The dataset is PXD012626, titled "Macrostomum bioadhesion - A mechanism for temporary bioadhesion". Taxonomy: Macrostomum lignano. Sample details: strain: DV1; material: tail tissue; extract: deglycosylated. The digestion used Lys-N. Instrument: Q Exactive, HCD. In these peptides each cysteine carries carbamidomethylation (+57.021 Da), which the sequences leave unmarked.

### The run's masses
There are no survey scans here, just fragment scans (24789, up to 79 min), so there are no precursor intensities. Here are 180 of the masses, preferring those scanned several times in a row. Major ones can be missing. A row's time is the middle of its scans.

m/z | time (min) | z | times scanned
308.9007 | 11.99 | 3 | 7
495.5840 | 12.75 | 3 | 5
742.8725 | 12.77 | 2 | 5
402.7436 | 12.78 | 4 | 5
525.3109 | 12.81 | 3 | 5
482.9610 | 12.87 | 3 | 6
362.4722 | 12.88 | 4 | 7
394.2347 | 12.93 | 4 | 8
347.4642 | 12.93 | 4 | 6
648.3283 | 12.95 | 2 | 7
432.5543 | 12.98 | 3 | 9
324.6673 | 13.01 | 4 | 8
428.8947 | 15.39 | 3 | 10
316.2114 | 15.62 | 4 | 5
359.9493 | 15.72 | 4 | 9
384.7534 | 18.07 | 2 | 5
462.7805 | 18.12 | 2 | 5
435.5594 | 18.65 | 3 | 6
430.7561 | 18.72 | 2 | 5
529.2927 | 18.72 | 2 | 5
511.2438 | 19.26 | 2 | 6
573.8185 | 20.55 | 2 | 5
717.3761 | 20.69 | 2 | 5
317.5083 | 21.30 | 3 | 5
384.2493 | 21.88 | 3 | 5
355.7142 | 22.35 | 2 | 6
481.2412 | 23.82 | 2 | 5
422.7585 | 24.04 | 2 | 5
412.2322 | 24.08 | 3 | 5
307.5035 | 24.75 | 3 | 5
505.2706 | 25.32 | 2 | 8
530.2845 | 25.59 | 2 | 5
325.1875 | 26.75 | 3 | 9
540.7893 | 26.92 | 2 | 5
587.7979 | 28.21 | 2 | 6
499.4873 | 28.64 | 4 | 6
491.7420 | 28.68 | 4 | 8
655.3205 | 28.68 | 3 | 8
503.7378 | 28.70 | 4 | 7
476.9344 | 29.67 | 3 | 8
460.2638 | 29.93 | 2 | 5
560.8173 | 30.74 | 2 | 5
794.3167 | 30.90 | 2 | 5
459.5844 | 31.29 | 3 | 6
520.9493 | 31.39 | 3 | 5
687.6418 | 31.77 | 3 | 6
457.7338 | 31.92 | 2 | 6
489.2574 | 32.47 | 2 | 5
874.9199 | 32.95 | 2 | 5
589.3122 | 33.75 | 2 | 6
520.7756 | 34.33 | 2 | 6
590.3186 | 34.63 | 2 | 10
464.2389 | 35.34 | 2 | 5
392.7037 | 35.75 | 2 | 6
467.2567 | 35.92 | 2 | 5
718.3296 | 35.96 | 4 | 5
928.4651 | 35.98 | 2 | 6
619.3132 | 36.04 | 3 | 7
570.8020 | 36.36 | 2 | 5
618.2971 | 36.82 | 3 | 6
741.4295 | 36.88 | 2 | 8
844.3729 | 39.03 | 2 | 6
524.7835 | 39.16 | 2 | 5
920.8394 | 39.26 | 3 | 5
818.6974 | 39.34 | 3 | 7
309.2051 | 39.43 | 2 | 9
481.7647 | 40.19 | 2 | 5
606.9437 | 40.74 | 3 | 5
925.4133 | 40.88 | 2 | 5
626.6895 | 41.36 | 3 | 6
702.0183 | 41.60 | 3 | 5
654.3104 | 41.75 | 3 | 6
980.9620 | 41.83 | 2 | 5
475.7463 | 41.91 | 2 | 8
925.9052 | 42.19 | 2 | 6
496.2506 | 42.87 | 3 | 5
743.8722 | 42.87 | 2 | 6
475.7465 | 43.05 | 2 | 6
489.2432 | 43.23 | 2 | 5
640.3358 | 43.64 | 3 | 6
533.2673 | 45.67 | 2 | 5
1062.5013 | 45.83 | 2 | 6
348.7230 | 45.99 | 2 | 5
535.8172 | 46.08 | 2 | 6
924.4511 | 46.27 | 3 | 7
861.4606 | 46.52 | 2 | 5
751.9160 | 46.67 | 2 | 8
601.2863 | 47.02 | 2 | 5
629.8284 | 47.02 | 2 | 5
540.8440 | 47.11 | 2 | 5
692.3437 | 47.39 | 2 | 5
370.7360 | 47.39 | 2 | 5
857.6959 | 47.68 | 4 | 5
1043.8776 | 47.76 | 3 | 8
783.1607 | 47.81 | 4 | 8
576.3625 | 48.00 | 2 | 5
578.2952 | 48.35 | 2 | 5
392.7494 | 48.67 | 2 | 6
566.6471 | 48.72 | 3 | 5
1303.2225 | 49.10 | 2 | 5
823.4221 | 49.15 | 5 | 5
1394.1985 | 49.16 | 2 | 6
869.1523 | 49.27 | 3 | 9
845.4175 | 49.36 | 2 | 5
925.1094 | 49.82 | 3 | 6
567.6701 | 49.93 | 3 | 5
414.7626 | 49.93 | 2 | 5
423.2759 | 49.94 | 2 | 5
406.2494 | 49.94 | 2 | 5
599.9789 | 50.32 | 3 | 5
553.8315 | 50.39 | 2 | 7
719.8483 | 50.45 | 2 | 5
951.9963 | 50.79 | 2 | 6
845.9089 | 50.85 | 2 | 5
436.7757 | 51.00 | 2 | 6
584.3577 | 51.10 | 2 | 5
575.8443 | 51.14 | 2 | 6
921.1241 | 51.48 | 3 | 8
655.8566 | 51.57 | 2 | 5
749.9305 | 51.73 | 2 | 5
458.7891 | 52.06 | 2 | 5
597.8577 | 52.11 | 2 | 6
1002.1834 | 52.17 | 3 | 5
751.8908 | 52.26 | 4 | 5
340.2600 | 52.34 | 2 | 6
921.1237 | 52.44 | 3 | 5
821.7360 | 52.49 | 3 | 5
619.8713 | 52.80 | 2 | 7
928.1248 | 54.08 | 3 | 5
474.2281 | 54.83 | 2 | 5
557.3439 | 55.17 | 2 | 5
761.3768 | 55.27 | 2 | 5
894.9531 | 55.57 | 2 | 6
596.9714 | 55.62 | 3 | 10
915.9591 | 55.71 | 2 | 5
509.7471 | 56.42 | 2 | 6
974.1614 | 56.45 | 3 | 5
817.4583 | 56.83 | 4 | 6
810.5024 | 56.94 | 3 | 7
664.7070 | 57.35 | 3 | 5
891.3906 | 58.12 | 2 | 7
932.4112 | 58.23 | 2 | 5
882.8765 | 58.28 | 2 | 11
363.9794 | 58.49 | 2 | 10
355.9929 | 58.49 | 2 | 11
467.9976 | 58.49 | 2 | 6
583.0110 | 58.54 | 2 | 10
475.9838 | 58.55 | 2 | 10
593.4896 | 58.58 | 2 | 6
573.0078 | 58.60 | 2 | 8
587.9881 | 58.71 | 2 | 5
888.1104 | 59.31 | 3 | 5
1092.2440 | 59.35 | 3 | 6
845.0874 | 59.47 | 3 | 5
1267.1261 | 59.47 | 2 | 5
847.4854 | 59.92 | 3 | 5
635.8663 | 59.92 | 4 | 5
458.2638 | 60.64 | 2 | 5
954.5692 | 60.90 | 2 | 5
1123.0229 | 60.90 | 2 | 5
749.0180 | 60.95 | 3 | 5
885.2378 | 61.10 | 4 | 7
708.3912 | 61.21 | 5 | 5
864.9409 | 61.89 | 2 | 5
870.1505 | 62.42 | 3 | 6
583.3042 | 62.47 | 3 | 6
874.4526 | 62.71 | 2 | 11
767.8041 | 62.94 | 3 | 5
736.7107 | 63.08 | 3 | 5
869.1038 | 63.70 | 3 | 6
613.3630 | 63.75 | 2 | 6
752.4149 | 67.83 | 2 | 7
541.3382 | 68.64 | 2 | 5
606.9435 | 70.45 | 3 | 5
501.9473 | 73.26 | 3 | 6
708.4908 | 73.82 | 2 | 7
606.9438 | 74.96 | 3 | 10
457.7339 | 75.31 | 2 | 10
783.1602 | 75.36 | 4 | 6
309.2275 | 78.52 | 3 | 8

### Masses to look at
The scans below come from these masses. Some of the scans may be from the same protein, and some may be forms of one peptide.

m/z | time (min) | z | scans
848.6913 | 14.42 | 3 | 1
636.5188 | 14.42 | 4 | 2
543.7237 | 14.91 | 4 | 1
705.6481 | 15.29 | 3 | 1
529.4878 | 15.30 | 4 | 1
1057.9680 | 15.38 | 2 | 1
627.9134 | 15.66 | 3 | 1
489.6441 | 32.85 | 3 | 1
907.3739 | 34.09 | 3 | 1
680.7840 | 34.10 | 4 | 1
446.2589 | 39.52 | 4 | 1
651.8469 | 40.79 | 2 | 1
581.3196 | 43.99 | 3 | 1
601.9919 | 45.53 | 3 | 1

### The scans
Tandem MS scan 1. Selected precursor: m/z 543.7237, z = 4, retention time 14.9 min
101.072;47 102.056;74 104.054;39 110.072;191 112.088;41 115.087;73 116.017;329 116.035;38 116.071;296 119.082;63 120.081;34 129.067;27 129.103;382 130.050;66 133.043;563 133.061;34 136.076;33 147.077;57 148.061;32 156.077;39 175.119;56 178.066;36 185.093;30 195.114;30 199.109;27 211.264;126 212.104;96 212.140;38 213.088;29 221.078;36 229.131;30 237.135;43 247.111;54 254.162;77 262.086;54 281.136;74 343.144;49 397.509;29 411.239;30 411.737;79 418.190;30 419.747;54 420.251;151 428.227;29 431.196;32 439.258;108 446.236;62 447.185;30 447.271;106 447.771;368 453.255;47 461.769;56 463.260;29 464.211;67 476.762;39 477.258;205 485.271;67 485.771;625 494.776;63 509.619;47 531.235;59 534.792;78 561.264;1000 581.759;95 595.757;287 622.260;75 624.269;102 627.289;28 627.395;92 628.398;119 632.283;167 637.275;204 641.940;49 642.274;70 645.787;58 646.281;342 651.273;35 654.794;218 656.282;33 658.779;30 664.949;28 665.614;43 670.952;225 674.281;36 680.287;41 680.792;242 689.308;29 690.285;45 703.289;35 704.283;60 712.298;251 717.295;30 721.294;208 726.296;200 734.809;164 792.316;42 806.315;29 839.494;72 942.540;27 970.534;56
Assignment: TCTRCRPEETCCPRSSD
Chance of being right: 0.99
Not ruled out: none
Peak assignments:
- 102.06: imm E
- 112.09: imm R-NH3
- 116.04: y1-H2O
- 133.04: imm C(cam)
- 221.08: y2
- 262.09: b2
- 281.14: y5^2+
- 397.51: b9^3+
- 418.19: b6^2+
- 428.23: int PRSS
- 447.19: y4-NH3
- 464.21: y4
- 531.24: b8^2+
- 561.26: y5
- 595.76: b9^2+
- 622.26: b14^3+
- 637.28: b10-H2O^2+
- 646.28: b10^2+
- 651.27: b15^3+
- 680.29: b16^3+
- 703.29: y6-H2O
- 717.30: b11-H2O^2+
- 721.29: y6
- 726.30: b11^2+
- 806.32: b12^2+

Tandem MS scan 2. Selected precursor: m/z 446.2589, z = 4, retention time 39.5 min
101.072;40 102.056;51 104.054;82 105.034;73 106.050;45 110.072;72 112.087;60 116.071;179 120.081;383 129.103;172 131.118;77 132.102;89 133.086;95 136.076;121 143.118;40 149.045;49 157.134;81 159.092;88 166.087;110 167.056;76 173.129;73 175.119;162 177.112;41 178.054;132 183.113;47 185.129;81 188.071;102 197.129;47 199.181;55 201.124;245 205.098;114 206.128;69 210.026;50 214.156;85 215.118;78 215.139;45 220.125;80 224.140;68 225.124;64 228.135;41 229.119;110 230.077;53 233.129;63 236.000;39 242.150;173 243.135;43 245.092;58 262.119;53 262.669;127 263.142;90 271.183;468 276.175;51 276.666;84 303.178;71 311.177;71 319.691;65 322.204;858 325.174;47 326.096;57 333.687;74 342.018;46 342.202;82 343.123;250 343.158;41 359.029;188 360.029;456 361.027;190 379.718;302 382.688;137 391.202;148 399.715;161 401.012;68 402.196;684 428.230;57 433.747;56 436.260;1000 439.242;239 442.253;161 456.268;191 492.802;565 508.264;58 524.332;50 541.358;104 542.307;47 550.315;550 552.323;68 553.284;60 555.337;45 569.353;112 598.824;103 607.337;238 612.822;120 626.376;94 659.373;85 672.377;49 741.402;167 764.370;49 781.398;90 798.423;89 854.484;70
Assignment: KRGNLNDILDAIRQR
Chance of being right: 0.99
Not ruled out: none
Peak assignments:
- 101.07: imm Q
- 112.09: imm R-NH3
- 157.13: int AI-CO
- 175.12: y1
- 185.13: int AI
- 201.12: int DI-CO
- 215.14: y5^3+
- 220.13: b4-NH3^2+
- 228.14: int NL
- 229.12: int DI
- 230.08: int ND
- 276.18: b5-H2O^2+
- 276.67: b5-NH3^2+
- 303.18: y2
- 322.20: y5^2+
- 333.69: b6-NH3^2+
- 342.20: b6^2+
- 379.72: y6^2+
- 391.20: b7-NH3^2+
- 399.72: b7^2+
- 436.26: y7^2+
- 439.24: b4-NH3
- 442.25: y3-NH3
- 456.27: b4
- 492.80: y8^2+
- 541.36: a5
- 550.32: y9^2+
- 552.32: b5-NH3
- 555.34: y4-NH3
- 569.35: b5
- 598.82: y10-NH3^2+
- 607.34: y10^2+
- 626.38: y5-NH3
- 741.40: y6-NH3
- 781.40: b7-NH3
- 798.42: b7
- 854.48: y7-NH3

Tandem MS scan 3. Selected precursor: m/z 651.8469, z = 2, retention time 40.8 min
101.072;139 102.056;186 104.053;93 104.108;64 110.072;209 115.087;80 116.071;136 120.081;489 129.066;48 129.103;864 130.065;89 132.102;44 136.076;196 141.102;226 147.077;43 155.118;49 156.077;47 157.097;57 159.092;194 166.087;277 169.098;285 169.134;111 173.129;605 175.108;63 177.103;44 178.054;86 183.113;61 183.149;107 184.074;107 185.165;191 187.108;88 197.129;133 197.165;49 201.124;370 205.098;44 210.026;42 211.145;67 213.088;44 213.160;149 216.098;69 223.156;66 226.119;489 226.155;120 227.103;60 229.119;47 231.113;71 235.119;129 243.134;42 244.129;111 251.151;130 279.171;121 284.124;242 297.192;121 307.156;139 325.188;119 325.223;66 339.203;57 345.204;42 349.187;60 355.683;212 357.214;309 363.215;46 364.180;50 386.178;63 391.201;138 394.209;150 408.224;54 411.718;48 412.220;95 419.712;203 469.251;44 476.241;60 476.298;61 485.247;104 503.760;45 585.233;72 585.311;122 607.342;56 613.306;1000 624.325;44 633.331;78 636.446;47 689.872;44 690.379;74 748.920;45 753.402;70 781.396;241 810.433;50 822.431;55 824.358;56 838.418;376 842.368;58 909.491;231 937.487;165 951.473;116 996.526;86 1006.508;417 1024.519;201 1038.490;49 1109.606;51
Assignment: NRDVQPAGVSIF
Chance of being right: 0.99
Not ruled out: none
Peak assignments:
- 101.07: imm Q
- 120.08: imm F
- 166.09: y1
- 226.12: int PAG
- 244.13: int GVS
- 279.17: y2
- 325.19: int VQP
- 355.68: b6^2+
- 357.21: int GVSI
- 386.18: b3
- 391.20: b7^2+
- 412.22: int PAGVS
- 419.71: b8^2+
- 469.25: b9^2+
- 485.25: b4
- 503.76: b10-H2O^2+
- 585.31: a5
- 613.31: b5
- 690.38: y7
- 753.40: a7
- 781.40: b7
- 838.42: b8
- 909.49: a9
- 937.49: b9
- 996.53: a10
- 1006.51: b10-H2O
- 1024.52: b10

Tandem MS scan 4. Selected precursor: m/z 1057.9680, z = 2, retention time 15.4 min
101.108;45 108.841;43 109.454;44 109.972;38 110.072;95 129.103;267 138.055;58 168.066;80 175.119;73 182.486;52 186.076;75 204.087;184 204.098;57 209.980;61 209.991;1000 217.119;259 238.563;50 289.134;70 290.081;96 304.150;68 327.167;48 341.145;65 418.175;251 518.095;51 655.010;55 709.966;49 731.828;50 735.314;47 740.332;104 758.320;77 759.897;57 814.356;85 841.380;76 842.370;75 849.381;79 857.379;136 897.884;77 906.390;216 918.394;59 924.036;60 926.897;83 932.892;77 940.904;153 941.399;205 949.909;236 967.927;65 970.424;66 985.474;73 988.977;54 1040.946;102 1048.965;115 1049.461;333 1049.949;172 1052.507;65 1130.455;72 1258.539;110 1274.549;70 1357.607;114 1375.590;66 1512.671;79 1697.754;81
Assignment: KCEPNEVKCETHNGQSPT
Chance of being right: 0.99
Not ruled out: none
Peak assignments:
- 101.11: a1
- 110.07: imm H
- 217.12: y2
- 289.13: b2
- 290.08: int CE
- 304.15: y3
- 341.15: int EPN
- 418.18: b3
- 735.31: y13-NH3^2+
- 740.33: y7
- 758.32: b6
- 841.38: y8
- 842.37: b14^2+
- 849.38: y15^2+
- 857.38: b7
- 897.88: b15-NH3^2+
- 906.39: b15^2+
- 940.90: b16-H2O^2+
- 941.40: b16-NH3^2+
- 949.91: b16^2+
- 970.42: y9
- 985.47: b8
- 1048.97: prec-H2O^2+
- 1049.46: prec-NH3^2+
- 1130.46: y10
- 1258.54: y11
- 1274.55: b10
- 1357.61: y12
- 1375.59: b11
- 1512.67: b12
- 1697.75: y15

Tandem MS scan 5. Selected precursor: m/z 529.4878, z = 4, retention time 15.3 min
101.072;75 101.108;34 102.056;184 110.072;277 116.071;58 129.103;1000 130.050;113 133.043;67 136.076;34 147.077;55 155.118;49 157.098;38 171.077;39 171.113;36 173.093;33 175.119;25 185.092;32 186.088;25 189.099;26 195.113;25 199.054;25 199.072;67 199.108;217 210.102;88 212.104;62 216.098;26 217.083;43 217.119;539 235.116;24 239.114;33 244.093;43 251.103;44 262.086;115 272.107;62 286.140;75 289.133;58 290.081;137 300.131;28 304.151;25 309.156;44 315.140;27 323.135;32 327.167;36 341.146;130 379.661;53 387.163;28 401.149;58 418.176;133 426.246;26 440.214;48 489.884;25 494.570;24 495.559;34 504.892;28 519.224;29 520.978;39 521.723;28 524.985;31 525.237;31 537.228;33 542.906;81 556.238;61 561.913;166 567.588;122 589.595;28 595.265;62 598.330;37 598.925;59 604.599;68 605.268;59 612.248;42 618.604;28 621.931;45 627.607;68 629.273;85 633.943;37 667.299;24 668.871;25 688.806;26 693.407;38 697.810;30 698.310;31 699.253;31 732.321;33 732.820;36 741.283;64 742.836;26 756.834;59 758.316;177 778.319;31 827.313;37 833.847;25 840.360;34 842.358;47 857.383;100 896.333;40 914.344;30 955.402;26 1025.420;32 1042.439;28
The same neutral mass as scan 4, at another charge and at about the same time. Recurring here: that scan's b2, b3, b6, b7, y2 and y3.
Assignment: KCEPNEVKCETHNGQSPT
Chance of being right: 0.99
Not ruled out: none
Peak assignments:
- 101.07: imm Q
- 101.11: a1
- 102.06: y1-H2O
- 110.07: imm H
- 133.04: imm C(cam)
- 157.10: int SP-CO
- 185.09: int SP
- 186.09: int GQ
- 199.11: y2-H2O
- 212.10: int PN
- 216.10: int QS
- 217.12: y2
- 239.11: int TH
- 244.09: int NE
- 262.09: int CE-CO
- 272.11: b2-NH3
- 286.14: y3-H2O
- 289.13: b2
- 290.08: int CE
- 300.13: int NGQ
- 304.15: y3
- 315.14: b5^2+
- 323.14: int EPN-H2O
- 341.15: int EPN
- 379.66: b6^2+
- 387.16: int NGQS
- 401.15: b3-NH3
- 418.18: b3
- 440.21: int PNEV
- 504.89: b12^3+
- 519.22: int KCET
- 524.99: prec-H2O^4+
- 525.24: prec-H2O^4+ isotope
- 542.91: b13^3+
- 561.91: b14^3+
- 604.60: b15^3+
- 612.25: b5-NH3
- 629.27: b5
- 741.28: b6-NH3
- 756.83: b12^2+
- 758.32: b6
- 833.85: b14-NH3^2+
- 840.36: b7-NH3
- 857.38: b7

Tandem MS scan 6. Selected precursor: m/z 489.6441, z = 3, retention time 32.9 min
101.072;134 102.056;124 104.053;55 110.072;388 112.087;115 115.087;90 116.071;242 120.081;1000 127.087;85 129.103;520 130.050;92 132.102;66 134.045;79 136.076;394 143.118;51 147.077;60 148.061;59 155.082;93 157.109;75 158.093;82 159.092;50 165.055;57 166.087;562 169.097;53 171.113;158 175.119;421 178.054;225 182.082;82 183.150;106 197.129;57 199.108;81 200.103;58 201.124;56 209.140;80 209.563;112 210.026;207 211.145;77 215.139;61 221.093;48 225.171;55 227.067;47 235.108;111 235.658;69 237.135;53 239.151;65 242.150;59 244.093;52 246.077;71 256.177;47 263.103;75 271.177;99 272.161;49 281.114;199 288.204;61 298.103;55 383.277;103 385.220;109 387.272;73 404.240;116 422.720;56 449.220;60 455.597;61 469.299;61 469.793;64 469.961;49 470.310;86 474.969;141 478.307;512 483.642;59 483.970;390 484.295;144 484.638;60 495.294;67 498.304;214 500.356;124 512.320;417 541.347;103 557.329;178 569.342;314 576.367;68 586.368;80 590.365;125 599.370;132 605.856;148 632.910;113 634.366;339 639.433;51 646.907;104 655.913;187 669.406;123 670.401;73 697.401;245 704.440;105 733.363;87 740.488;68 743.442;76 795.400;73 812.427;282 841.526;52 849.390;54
Assignment: RLLEPTTRLVLR
Chance of being right: 0.99
Not ruled out: none
Peak assignments:
- 102.06: imm E
- 112.09: imm R-NH3
- 127.09: b2-NH3^2+
- 157.11: y1-H2O
- 158.09: y1-NH3
- 175.12: y1
- 271.18: y2-NH3
- 288.20: y2
- 383.28: b3
- 387.27: y3
- 469.30: y8-H2O^2+
- 469.79: y8-NH3^2+
- 470.31: int TRLV
- 478.31: y8^2+
- 483.64: prec-H2O^3+
- 483.97: prec-NH3^3+
- 495.29: b4-NH3
- 500.36: y4
- 512.32: b4
- 569.34: int PTTRL
- 590.37: b10^2+
- 599.37: y10^2+
- 639.43: y5-NH3
- 646.91: b11^2+
- 655.91: y11^2+
- 841.53: y7-NH3

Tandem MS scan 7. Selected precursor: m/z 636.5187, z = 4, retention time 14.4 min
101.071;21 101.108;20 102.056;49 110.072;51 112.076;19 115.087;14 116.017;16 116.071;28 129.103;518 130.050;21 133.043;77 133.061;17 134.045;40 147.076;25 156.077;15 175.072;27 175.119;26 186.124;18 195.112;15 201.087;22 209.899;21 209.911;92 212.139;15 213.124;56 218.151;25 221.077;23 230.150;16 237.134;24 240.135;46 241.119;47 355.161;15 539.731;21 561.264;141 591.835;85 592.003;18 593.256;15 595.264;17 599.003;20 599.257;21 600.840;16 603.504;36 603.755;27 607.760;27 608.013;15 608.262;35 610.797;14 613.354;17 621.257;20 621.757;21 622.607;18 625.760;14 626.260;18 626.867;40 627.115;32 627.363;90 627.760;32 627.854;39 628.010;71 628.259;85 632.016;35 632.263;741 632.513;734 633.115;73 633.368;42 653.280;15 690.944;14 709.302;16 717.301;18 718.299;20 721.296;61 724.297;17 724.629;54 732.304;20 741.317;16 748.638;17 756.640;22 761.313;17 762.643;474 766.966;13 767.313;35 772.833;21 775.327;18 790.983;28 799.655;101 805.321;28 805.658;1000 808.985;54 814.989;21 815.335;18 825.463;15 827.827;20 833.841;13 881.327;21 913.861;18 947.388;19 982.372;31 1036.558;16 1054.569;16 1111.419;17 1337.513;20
Against scan 1, the neutral mass is about 371.18 Da heavier. The peaks in common include that scan's y2, y5 and y6.
Assignment: KENTCTRCRPEETCCPRSSD
Chance of being right: 0.99
Not ruled out: none
Peak assignments:
- 101.11: a1
- 102.06: imm E
- 133.04: imm C(cam)
- 134.05: y1
- 147.08: int SS-CO
- 175.07: int SS
- 221.08: y2
- 230.15: a2
- 240.14: b2-H2O
- 241.12: b2-NH3
- 355.16: b3-NH3
- 561.26: y5
- 595.26: b9-NH3^2+
- 608.26: b14^3+
- 632.02: prec-H2O^4+
- 632.26: prec-NH3^4+
- 632.51: prec-NH3^4+ isotope
- 690.94: y16^3+
- 721.30: y6
- 724.63: y17^3+
- 762.64: y18^3+
- 772.83: b12-NH3^2+
- 805.66: y19^3+
- 881.33: y7
- 947.39: y15-NH3^2+
- 982.37: y8
- 1111.42: y9
- 1337.51: y11

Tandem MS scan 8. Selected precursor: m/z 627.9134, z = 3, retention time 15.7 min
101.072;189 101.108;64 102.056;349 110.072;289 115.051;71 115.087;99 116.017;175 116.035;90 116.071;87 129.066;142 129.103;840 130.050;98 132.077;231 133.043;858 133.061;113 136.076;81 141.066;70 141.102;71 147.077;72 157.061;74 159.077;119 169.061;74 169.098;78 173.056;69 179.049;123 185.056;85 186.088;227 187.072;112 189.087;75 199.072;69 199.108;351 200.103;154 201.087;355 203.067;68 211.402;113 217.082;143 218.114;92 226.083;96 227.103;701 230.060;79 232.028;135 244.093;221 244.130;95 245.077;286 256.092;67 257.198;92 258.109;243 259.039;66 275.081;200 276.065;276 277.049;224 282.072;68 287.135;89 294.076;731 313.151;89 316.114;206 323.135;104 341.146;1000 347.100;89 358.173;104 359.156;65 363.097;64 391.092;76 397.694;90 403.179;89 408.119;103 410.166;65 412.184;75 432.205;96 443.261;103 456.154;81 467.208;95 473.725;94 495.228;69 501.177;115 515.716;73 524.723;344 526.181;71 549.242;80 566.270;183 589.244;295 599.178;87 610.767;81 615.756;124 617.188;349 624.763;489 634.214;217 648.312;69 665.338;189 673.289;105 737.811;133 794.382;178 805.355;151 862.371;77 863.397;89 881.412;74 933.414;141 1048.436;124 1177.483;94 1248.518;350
Assignment: KKADCSDGADEAPENCD
Chance of being right: 0.99
Not ruled out: none
Peak assignments:
- 101.11: a1
- 102.06: imm E
- 116.04: y1-H2O
- 129.10: b2^2+
- 133.04: imm C(cam)
- 244.09: int DGA
- 257.20: b2
- 276.07: y2-H2O
- 294.08: y2
- 316.11: int ADE
- 323.14: int PEN-H2O
- 341.15: int PEN
- 347.10: int ADC
- 363.10: int DCS
- 391.09: y3-NH3
- 403.18: b7^2+
- 408.12: y3
- 412.18: int APEN
- 443.26: b4
- 467.21: b9^2+
- 501.18: int PENC
- 515.72: b10-H2O^2+
- 524.72: b10^2+
- 589.24: b11^2+
- 615.76: b12-H2O^2+
- 617.19: y5-NH3
- 624.76: b12^2+
- 634.21: y5
- 673.29: b13^2+
- 737.81: b14^2+
- 805.36: b7
- 862.37: b8
- 933.41: b9
- 1048.44: b10
- 1177.48: b11
- 1248.52: b12

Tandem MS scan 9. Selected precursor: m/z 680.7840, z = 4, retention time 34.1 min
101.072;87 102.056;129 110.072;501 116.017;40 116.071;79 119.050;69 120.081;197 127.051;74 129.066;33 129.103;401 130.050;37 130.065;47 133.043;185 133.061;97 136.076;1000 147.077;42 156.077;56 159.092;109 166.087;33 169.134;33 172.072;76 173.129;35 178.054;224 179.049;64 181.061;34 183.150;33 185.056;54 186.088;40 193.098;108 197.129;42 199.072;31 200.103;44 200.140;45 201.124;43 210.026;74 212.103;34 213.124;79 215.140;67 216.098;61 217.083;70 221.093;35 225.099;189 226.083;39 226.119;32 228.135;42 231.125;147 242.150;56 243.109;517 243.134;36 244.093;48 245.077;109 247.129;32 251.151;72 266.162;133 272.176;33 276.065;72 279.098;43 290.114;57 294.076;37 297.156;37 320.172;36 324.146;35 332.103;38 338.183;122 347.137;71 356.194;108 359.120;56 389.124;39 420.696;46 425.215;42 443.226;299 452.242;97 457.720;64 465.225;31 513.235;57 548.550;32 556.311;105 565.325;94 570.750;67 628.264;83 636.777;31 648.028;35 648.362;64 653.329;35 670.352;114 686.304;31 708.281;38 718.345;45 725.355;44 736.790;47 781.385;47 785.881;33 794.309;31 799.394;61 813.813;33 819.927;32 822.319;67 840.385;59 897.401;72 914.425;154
Assignment: KHWLCDGQDDCGNGYDENLSLHS
Chance of being right: 0.99
Not ruled out: none
Peak assignments:
- 101.07: imm Q
- 102.06: imm E
- 110.07: imm H
- 133.04: imm C(cam)
- 136.08: imm Y
- 159.09: imm W
- 172.07: int GN
- 173.13: int LS-CO
- 186.09: int GQ
- 193.10: int GY-CO
- 200.14: int NL-CO
- 201.12: int LS
- 216.10: int QD-CO
- 217.08: int DE-CO
- 221.09: int GY
- 225.10: y2-H2O
- 228.14: int NL
- 243.11: y2
- 244.09: int QD
- 245.08: int DE
- 251.15: int LH
- 266.16: b2
- 276.07: int CD
- 279.10: int YD
- 324.15: int HW
- 332.10: int CGN
- 338.18: y3-H2O
- 356.19: y3
- 359.12: int QDD
- 389.12: int CGNG
- 420.70: b6^2+
- 425.22: y4-H2O
- 443.23: y4
- 452.24: b3
- 457.72: y8^2+
- 513.24: b8^2+
- 548.55: b14^3+
- 556.31: y5
- 565.33: b4
- 570.75: b9^2+
- 628.26: b10^2+
- 653.33: y6-NH3
- 670.35: y6
- 708.28: b11^2+
- 725.36: b5
- 736.79: b12^2+
- 781.39: y7-H2O
- 799.39: y7
- 813.81: b14-NH3^2+
- 822.32: b14^2+
- 840.39: b6
- 897.40: b7
- 914.43: y8

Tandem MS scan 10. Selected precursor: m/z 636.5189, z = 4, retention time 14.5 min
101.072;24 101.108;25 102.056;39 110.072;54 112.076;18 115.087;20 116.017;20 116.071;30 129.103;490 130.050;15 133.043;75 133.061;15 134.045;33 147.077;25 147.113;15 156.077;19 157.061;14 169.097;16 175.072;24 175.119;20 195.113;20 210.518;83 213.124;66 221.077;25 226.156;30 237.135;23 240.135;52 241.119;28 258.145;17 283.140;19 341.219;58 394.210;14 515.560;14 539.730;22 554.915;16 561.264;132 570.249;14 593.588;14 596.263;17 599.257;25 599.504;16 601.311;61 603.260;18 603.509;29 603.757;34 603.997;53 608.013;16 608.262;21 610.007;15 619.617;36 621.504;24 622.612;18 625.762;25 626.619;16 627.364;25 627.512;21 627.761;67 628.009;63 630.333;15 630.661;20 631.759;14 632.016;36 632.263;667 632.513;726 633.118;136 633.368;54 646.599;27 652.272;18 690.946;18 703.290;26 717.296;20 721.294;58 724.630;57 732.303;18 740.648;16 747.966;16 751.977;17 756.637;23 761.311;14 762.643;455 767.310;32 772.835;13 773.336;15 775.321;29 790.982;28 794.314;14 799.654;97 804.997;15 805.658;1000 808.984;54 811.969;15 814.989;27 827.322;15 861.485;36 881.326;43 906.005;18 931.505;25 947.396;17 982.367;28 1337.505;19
Same precursor as scan 7 and at about the same time. Shared peaks include that scan's y6, y7, y8, y11, y16^3+, y17^3+, y18^3+ and y19^3+.
Assignment: KENTCTRCRPEETCCPRSSD
Chance of being right: 0.99
Not ruled out: none
Peak assignments:
- 101.11: a1
- 102.06: imm E
- 133.04: imm C(cam)
- 134.05: y1
- 147.08: int SS-CO
- 157.06: int SS-H2O
- 175.07: int SS
- 221.08: y2
- 240.14: b2-H2O
- 241.12: b2-NH3
- 258.15: b2
- 554.92: b13^3+
- 561.26: y5
- 608.26: b14^3+
- 632.02: prec-H2O^4+
- 632.26: prec-NH3^4+
- 632.51: prec-NH3^4+ isotope
- 690.95: y16^3+
- 703.29: y6-H2O
- 721.29: y6
- 724.63: y17^3+
- 762.64: y18^3+
- 772.84: b12-NH3^2+
- 773.34: b12-NH3^2+ isotope
- 805.66: y19^3+
- 827.32: y13^2+
- 881.33: y7
- 982.37: y8
- 1337.51: y11

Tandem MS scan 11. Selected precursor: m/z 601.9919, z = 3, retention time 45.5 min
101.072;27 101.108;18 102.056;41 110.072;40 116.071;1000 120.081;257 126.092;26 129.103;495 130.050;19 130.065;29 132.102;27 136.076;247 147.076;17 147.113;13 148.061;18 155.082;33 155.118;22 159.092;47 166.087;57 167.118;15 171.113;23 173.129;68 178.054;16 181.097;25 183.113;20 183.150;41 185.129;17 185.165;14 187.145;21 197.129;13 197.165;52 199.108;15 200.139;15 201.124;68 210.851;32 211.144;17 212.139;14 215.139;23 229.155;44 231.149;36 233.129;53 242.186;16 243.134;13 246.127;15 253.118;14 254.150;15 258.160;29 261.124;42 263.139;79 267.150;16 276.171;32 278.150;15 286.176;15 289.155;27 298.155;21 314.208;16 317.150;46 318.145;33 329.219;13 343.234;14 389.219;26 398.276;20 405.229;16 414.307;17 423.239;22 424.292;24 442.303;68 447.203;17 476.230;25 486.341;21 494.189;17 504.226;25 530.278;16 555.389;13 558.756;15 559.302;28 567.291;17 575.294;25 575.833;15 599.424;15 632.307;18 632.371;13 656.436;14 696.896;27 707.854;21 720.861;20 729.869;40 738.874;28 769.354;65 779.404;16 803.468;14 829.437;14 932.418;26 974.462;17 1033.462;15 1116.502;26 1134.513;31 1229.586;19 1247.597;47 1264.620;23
Assignment: KFFGSSDYTTIKTVLP
Chance of being right: 0.99
Not ruled out: none
Peak assignments:
- 101.11: a1
- 116.07: y1
- 120.08: imm F
- 136.08: imm Y
- 173.13: int TV-CO
- 183.11: int TV-H2O
- 187.15: int TI-CO
- 197.13: int TI-H2O
- 201.12: int TV
- 211.14: y2-H2O
- 215.14: int TI
- 229.16: y2
- 242.19: int IK
- 258.16: b2-H2O
- 276.17: b2
- 314.21: int TVL
- 329.22: int KTV
- 343.23: int TIK
- 405.23: b3-H2O
- 423.24: b3
- 442.30: int IKTV
- 558.76: b10-H2O^2+
- 567.29: b5
- 729.87: b13-H2O^2+
- 738.87: b13^2+
- 769.35: b7
- 779.40: b14-H2O^2+
- 829.44: y15-H2O^2+
- 932.42: b8
- 1033.46: b9
- 1116.50: b10-H2O
- 1134.51: b10
- 1229.59: b11-H2O
- 1247.60: b11

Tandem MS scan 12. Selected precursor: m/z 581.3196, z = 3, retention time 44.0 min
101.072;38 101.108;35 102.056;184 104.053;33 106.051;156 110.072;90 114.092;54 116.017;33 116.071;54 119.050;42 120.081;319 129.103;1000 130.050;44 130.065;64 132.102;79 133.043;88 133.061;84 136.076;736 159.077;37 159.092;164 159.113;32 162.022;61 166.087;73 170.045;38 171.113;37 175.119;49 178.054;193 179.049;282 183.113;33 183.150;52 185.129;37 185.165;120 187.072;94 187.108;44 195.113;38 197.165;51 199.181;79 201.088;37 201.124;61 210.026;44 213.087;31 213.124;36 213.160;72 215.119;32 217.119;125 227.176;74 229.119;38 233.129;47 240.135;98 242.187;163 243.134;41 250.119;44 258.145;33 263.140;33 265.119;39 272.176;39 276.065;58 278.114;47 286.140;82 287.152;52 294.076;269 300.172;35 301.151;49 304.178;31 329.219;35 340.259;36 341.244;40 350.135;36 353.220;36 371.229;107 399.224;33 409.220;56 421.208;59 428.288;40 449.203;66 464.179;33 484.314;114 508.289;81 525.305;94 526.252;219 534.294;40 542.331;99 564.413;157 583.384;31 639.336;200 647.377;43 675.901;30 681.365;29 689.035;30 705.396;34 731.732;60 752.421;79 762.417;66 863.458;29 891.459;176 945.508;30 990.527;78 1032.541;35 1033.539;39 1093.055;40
Assignment: KISVNYGEVIIKEYS
Chance of being right: 0.99
Not ruled out: none
Peak assignments:
- 101.11: a1
- 102.06: imm E
- 106.05: y1
- 136.08: imm Y
- 242.19: b2
- 286.14: int GEV
- 301.15: int SVN
- 329.22: b3
- 350.14: int YGE
- 353.22: int IKE-H2O
- 371.23: int IKE
- 399.22: int GEVI
- 421.21: int KEY
- 428.29: b4
- 449.20: int YGEV
- 464.18: int NYGE
- 484.31: int IIKE
- 525.31: b5-NH3
- 526.25: y4
- 534.29: int IKEY
- 542.33: b5
- 639.34: y5
- 705.40: b6
- 752.42: y6
- 762.42: b7
- 891.46: b8
- 990.53: b9

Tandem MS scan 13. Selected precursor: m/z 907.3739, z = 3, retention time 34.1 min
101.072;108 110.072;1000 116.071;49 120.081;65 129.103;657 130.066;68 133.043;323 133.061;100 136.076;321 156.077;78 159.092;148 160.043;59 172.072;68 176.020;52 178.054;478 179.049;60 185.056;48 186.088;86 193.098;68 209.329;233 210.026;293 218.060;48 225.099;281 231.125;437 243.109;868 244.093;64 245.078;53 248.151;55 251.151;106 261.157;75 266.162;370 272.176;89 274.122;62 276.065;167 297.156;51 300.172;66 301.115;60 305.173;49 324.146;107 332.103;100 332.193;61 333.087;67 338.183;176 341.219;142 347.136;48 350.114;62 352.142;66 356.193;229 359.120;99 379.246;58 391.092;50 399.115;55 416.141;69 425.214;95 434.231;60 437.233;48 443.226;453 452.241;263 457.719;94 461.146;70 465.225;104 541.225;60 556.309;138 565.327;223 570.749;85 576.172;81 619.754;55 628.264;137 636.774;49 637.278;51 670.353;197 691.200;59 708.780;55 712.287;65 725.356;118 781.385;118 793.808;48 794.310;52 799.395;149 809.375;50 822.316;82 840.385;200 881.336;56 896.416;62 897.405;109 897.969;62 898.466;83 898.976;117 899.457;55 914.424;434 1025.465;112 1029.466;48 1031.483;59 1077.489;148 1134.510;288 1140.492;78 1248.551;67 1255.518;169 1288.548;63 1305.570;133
Same neutral mass as scan 9, at another charge and at about the same time. The peaks in common include that scan's y2, y3, y4, y5, y6, y7, y8 and y8^2+.
Assignment: KHWLCDGQDDCGNGYDENLSLHS
Chance of being right: 0.99
Not ruled out: none
Peak assignments:
- 101.07: imm Q
- 110.07: imm H
- 133.04: imm C(cam)
- 136.08: imm Y
- 159.09: imm W
- 172.07: int GN
- 186.09: int GQ
- 218.06: int CG
- 225.10: y2-H2O
- 243.11: y2
- 244.09: int QD
- 245.08: int DE
- 248.15: b2-H2O
- 251.15: int LH
- 266.16: b2
- 272.18: int WL-CO
- 274.12: int LC
- 276.07: int CD
- 300.17: int WL
- 301.12: int DGQ
- 324.15: int HW
- 332.10: int CGN
- 333.09: int CDG
- 338.18: y3-H2O
- 356.19: y3
- 359.12: int QDD
- 391.09: int DDC
- 416.14: int DGQD
- 425.21: y4-H2O
- 434.23: b3-H2O
- 437.23: int HWL
- 443.23: y4
- 452.24: b3
- 457.72: y8^2+
- 461.15: int CDGQ
- 556.31: y5
- 565.33: b4
- 570.75: b9^2+
- 619.75: b10-NH3^2+
- 628.26: b10^2+
- 670.35: y6
- 725.36: b5
- 781.39: y7-H2O
- 793.81: b13^2+
- 794.31: b13^2+ isotope
- 799.40: y7
- 822.32: b14^2+
- 840.39: b6
- 896.42: y8-H2O
- 897.41: b7
- 914.42: y8
- 1025.47: b8
- 1077.49: y9
- 1134.51: y10
- 1140.49: b9
- 1248.55: y11
- 1255.52: b10
- 1288.55: y12-NH3
- 1305.57: y12

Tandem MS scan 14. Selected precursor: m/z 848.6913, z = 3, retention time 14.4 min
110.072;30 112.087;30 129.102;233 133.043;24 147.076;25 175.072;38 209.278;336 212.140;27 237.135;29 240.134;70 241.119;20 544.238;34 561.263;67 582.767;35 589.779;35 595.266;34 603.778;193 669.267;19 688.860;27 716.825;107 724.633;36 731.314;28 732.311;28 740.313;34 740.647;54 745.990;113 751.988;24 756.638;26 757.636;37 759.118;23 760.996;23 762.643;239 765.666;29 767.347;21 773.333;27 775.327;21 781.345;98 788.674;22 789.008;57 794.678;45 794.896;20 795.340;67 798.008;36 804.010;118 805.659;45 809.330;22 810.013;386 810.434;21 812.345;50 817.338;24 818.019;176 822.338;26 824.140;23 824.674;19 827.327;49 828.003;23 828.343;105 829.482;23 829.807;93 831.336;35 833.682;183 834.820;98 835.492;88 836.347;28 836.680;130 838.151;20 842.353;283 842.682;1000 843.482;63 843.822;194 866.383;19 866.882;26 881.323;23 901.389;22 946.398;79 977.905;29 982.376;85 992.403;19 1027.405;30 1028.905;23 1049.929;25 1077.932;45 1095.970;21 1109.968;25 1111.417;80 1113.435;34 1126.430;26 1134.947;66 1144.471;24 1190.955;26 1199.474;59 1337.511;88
Assignment: KENTCTRCRPEETCCPRSSD selected as M+1
Chance of being right: 0.90
Not ruled out: none
Peak assignments:
- 112.09: imm R-NH3
- 133.04: imm C(cam)
- 240.13: b2-H2O
- 241.12: b2-NH3
- 544.24: y5-NH3
- 561.26: y5
- 595.27: b9-NH3^2+
- 603.78: b9^2+
- 669.27: y11^2+
- 716.83: b11^2+
- 724.63: y17^3+
- 762.64: y18^3+
- 781.35: b12^2+
- 805.66: y19^3+
- 827.33: y13^2+
- 842.35: prec-H2O^3+
- 842.68: prec-NH3^3+
- 881.32: y7
- 982.38: y8
- 1027.41: y16-NH3^2+
- 1077.93: y17-NH3^2+
- 1109.97: b17-NH3^2+
- 1111.42: y9
- 1134.95: y18-NH3^2+
- 1199.47: y19-NH3^2+
- 1337.51: y11

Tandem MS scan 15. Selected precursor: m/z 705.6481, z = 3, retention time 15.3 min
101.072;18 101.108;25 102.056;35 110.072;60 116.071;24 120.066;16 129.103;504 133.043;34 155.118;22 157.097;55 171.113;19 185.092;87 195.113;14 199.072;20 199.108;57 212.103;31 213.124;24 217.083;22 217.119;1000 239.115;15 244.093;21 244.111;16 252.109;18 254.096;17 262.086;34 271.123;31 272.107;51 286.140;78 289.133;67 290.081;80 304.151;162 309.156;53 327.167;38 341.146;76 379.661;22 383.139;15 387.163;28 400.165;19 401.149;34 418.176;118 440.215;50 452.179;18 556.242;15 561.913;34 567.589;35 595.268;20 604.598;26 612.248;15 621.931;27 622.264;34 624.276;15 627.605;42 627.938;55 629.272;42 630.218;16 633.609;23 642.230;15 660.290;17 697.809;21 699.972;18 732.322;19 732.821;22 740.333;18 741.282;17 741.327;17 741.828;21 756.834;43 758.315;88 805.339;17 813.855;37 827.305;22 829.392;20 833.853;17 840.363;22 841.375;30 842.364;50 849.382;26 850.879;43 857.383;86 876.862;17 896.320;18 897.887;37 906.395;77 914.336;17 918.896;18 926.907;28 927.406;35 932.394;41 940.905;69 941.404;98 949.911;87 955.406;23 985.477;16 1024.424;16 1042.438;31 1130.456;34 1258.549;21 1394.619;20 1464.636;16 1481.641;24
Same neutral mass as scan 5, at another charge and at about the same time. Recurring here: scan 5's b3, b5, b6, b6^2+, b7, b12^2+, y2 and y3.
Assignment: KCEPNEVKCETHNGQSPT
Chance of being right: 0.99
Not ruled out: none
Peak assignments:
- 101.07: imm Q
- 101.11: a1
- 102.06: y1-H2O
- 110.07: imm H
- 120.07: y1
- 133.04: imm C(cam)
- 157.10: int SP-CO
- 185.09: int SP
- 199.11: y2-H2O
- 212.10: int PN
- 217.12: y2
- 239.12: int TH
- 244.09: int NE
- 252.11: int HN
- 262.09: int CE-CO
- 271.12: b2-H2O
- 272.11: b2-NH3
- 286.14: y3-H2O
- 289.13: b2
- 290.08: int CE
- 304.15: y3
- 341.15: int EPN
- 379.66: b6^2+
- 387.16: int NGQS
- 400.17: b3-H2O
- 401.15: b3-NH3
- 418.18: b3
- 440.22: int PNEV
- 612.25: b5-NH3
- 629.27: b5
- 699.97: prec-NH3^3+
- 740.33: y7
- 741.28: b6-NH3
- 756.83: b12^2+
- 758.32: b6
- 805.34: b13-NH3^2+
- 813.86: b13^2+
- 829.39: a7
- 833.85: b14-NH3^2+
- 840.36: b7-NH3
- 841.38: y8
- 842.36: b14^2+
- 849.38: y15^2+
- 857.38: b7
- 897.89: b15-NH3^2+
- 906.40: b15^2+
- 940.91: b16-H2O^2+
- 941.40: b16-NH3^2+
- 949.91: b16^2+
- 985.48: b8
- 1130.46: y10
- 1258.55: y11

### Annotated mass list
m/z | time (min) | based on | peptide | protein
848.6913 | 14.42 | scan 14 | KENTCTRCRPEETCCPRSSD selected as M+1 | Ig-like domain-containing protein (A0A267DRH8)
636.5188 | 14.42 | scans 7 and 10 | KENTCTRCRPEETCCPRSSD | Ig-like domain-containing protein (A0A267DRH8)
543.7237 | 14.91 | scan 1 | TCTRCRPEETCCPRSSD | Ig-like domain-containing protein (A0A267DRH8)
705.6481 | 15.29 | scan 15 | KCEPNEVKCETHNGQSPT | Ig-like domain-containing protein (A0A267DRH8)
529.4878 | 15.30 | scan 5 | KCEPNEVKCETHNGQSPT | Ig-like domain-containing protein (A0A267DRH8)
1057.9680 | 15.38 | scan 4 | KCEPNEVKCETHNGQSPT | Ig-like domain-containing protein (A0A267DRH8)
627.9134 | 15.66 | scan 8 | KKADCSDGADEAPENCD | Ig-like domain-containing protein (A0A267DRH8)
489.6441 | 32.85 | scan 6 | RLLEPTTRLVLR | Ig-like domain-containing protein (A0A267DRH8)
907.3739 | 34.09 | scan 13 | KHWLCDGQDDCGNGYDENLSLHS | Ig-like domain-containing protein (A0A267DRH8)
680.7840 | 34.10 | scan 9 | KHWLCDGQDDCGNGYDENLSLHS | Ig-like domain-containing protein (A0A267DRH8)
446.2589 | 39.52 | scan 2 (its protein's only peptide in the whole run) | KRGNLNDILDAIRQR | ZZ-type domain-containing protein (A0A267FG52) (rests on one peptide)
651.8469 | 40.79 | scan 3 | NRDVQPAGVSIF | Ig-like domain-containing protein (A0A267DRH8)
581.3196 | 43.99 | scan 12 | KISVNYGEVIIKEYS | Ig-like domain-containing protein (A0A267DRH8)
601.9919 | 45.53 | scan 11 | KFFGSSDYTTIKTVLP | Ig-like domain-containing protein (A0A267DRH8)

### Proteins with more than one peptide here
- Scans 1, 3, 4, 5, 6, 7, 8, 9, 10, 11, 12, 13, 14 and 15: 9 peptides of Ig-like domain-containing protein (BOX15_Mlig010706g3, A0A267DRH8). These scans cover residues 324-338, 414-429, 559-570, 653-687, 693-715, 720-739 and 770-781 of its 872 residues.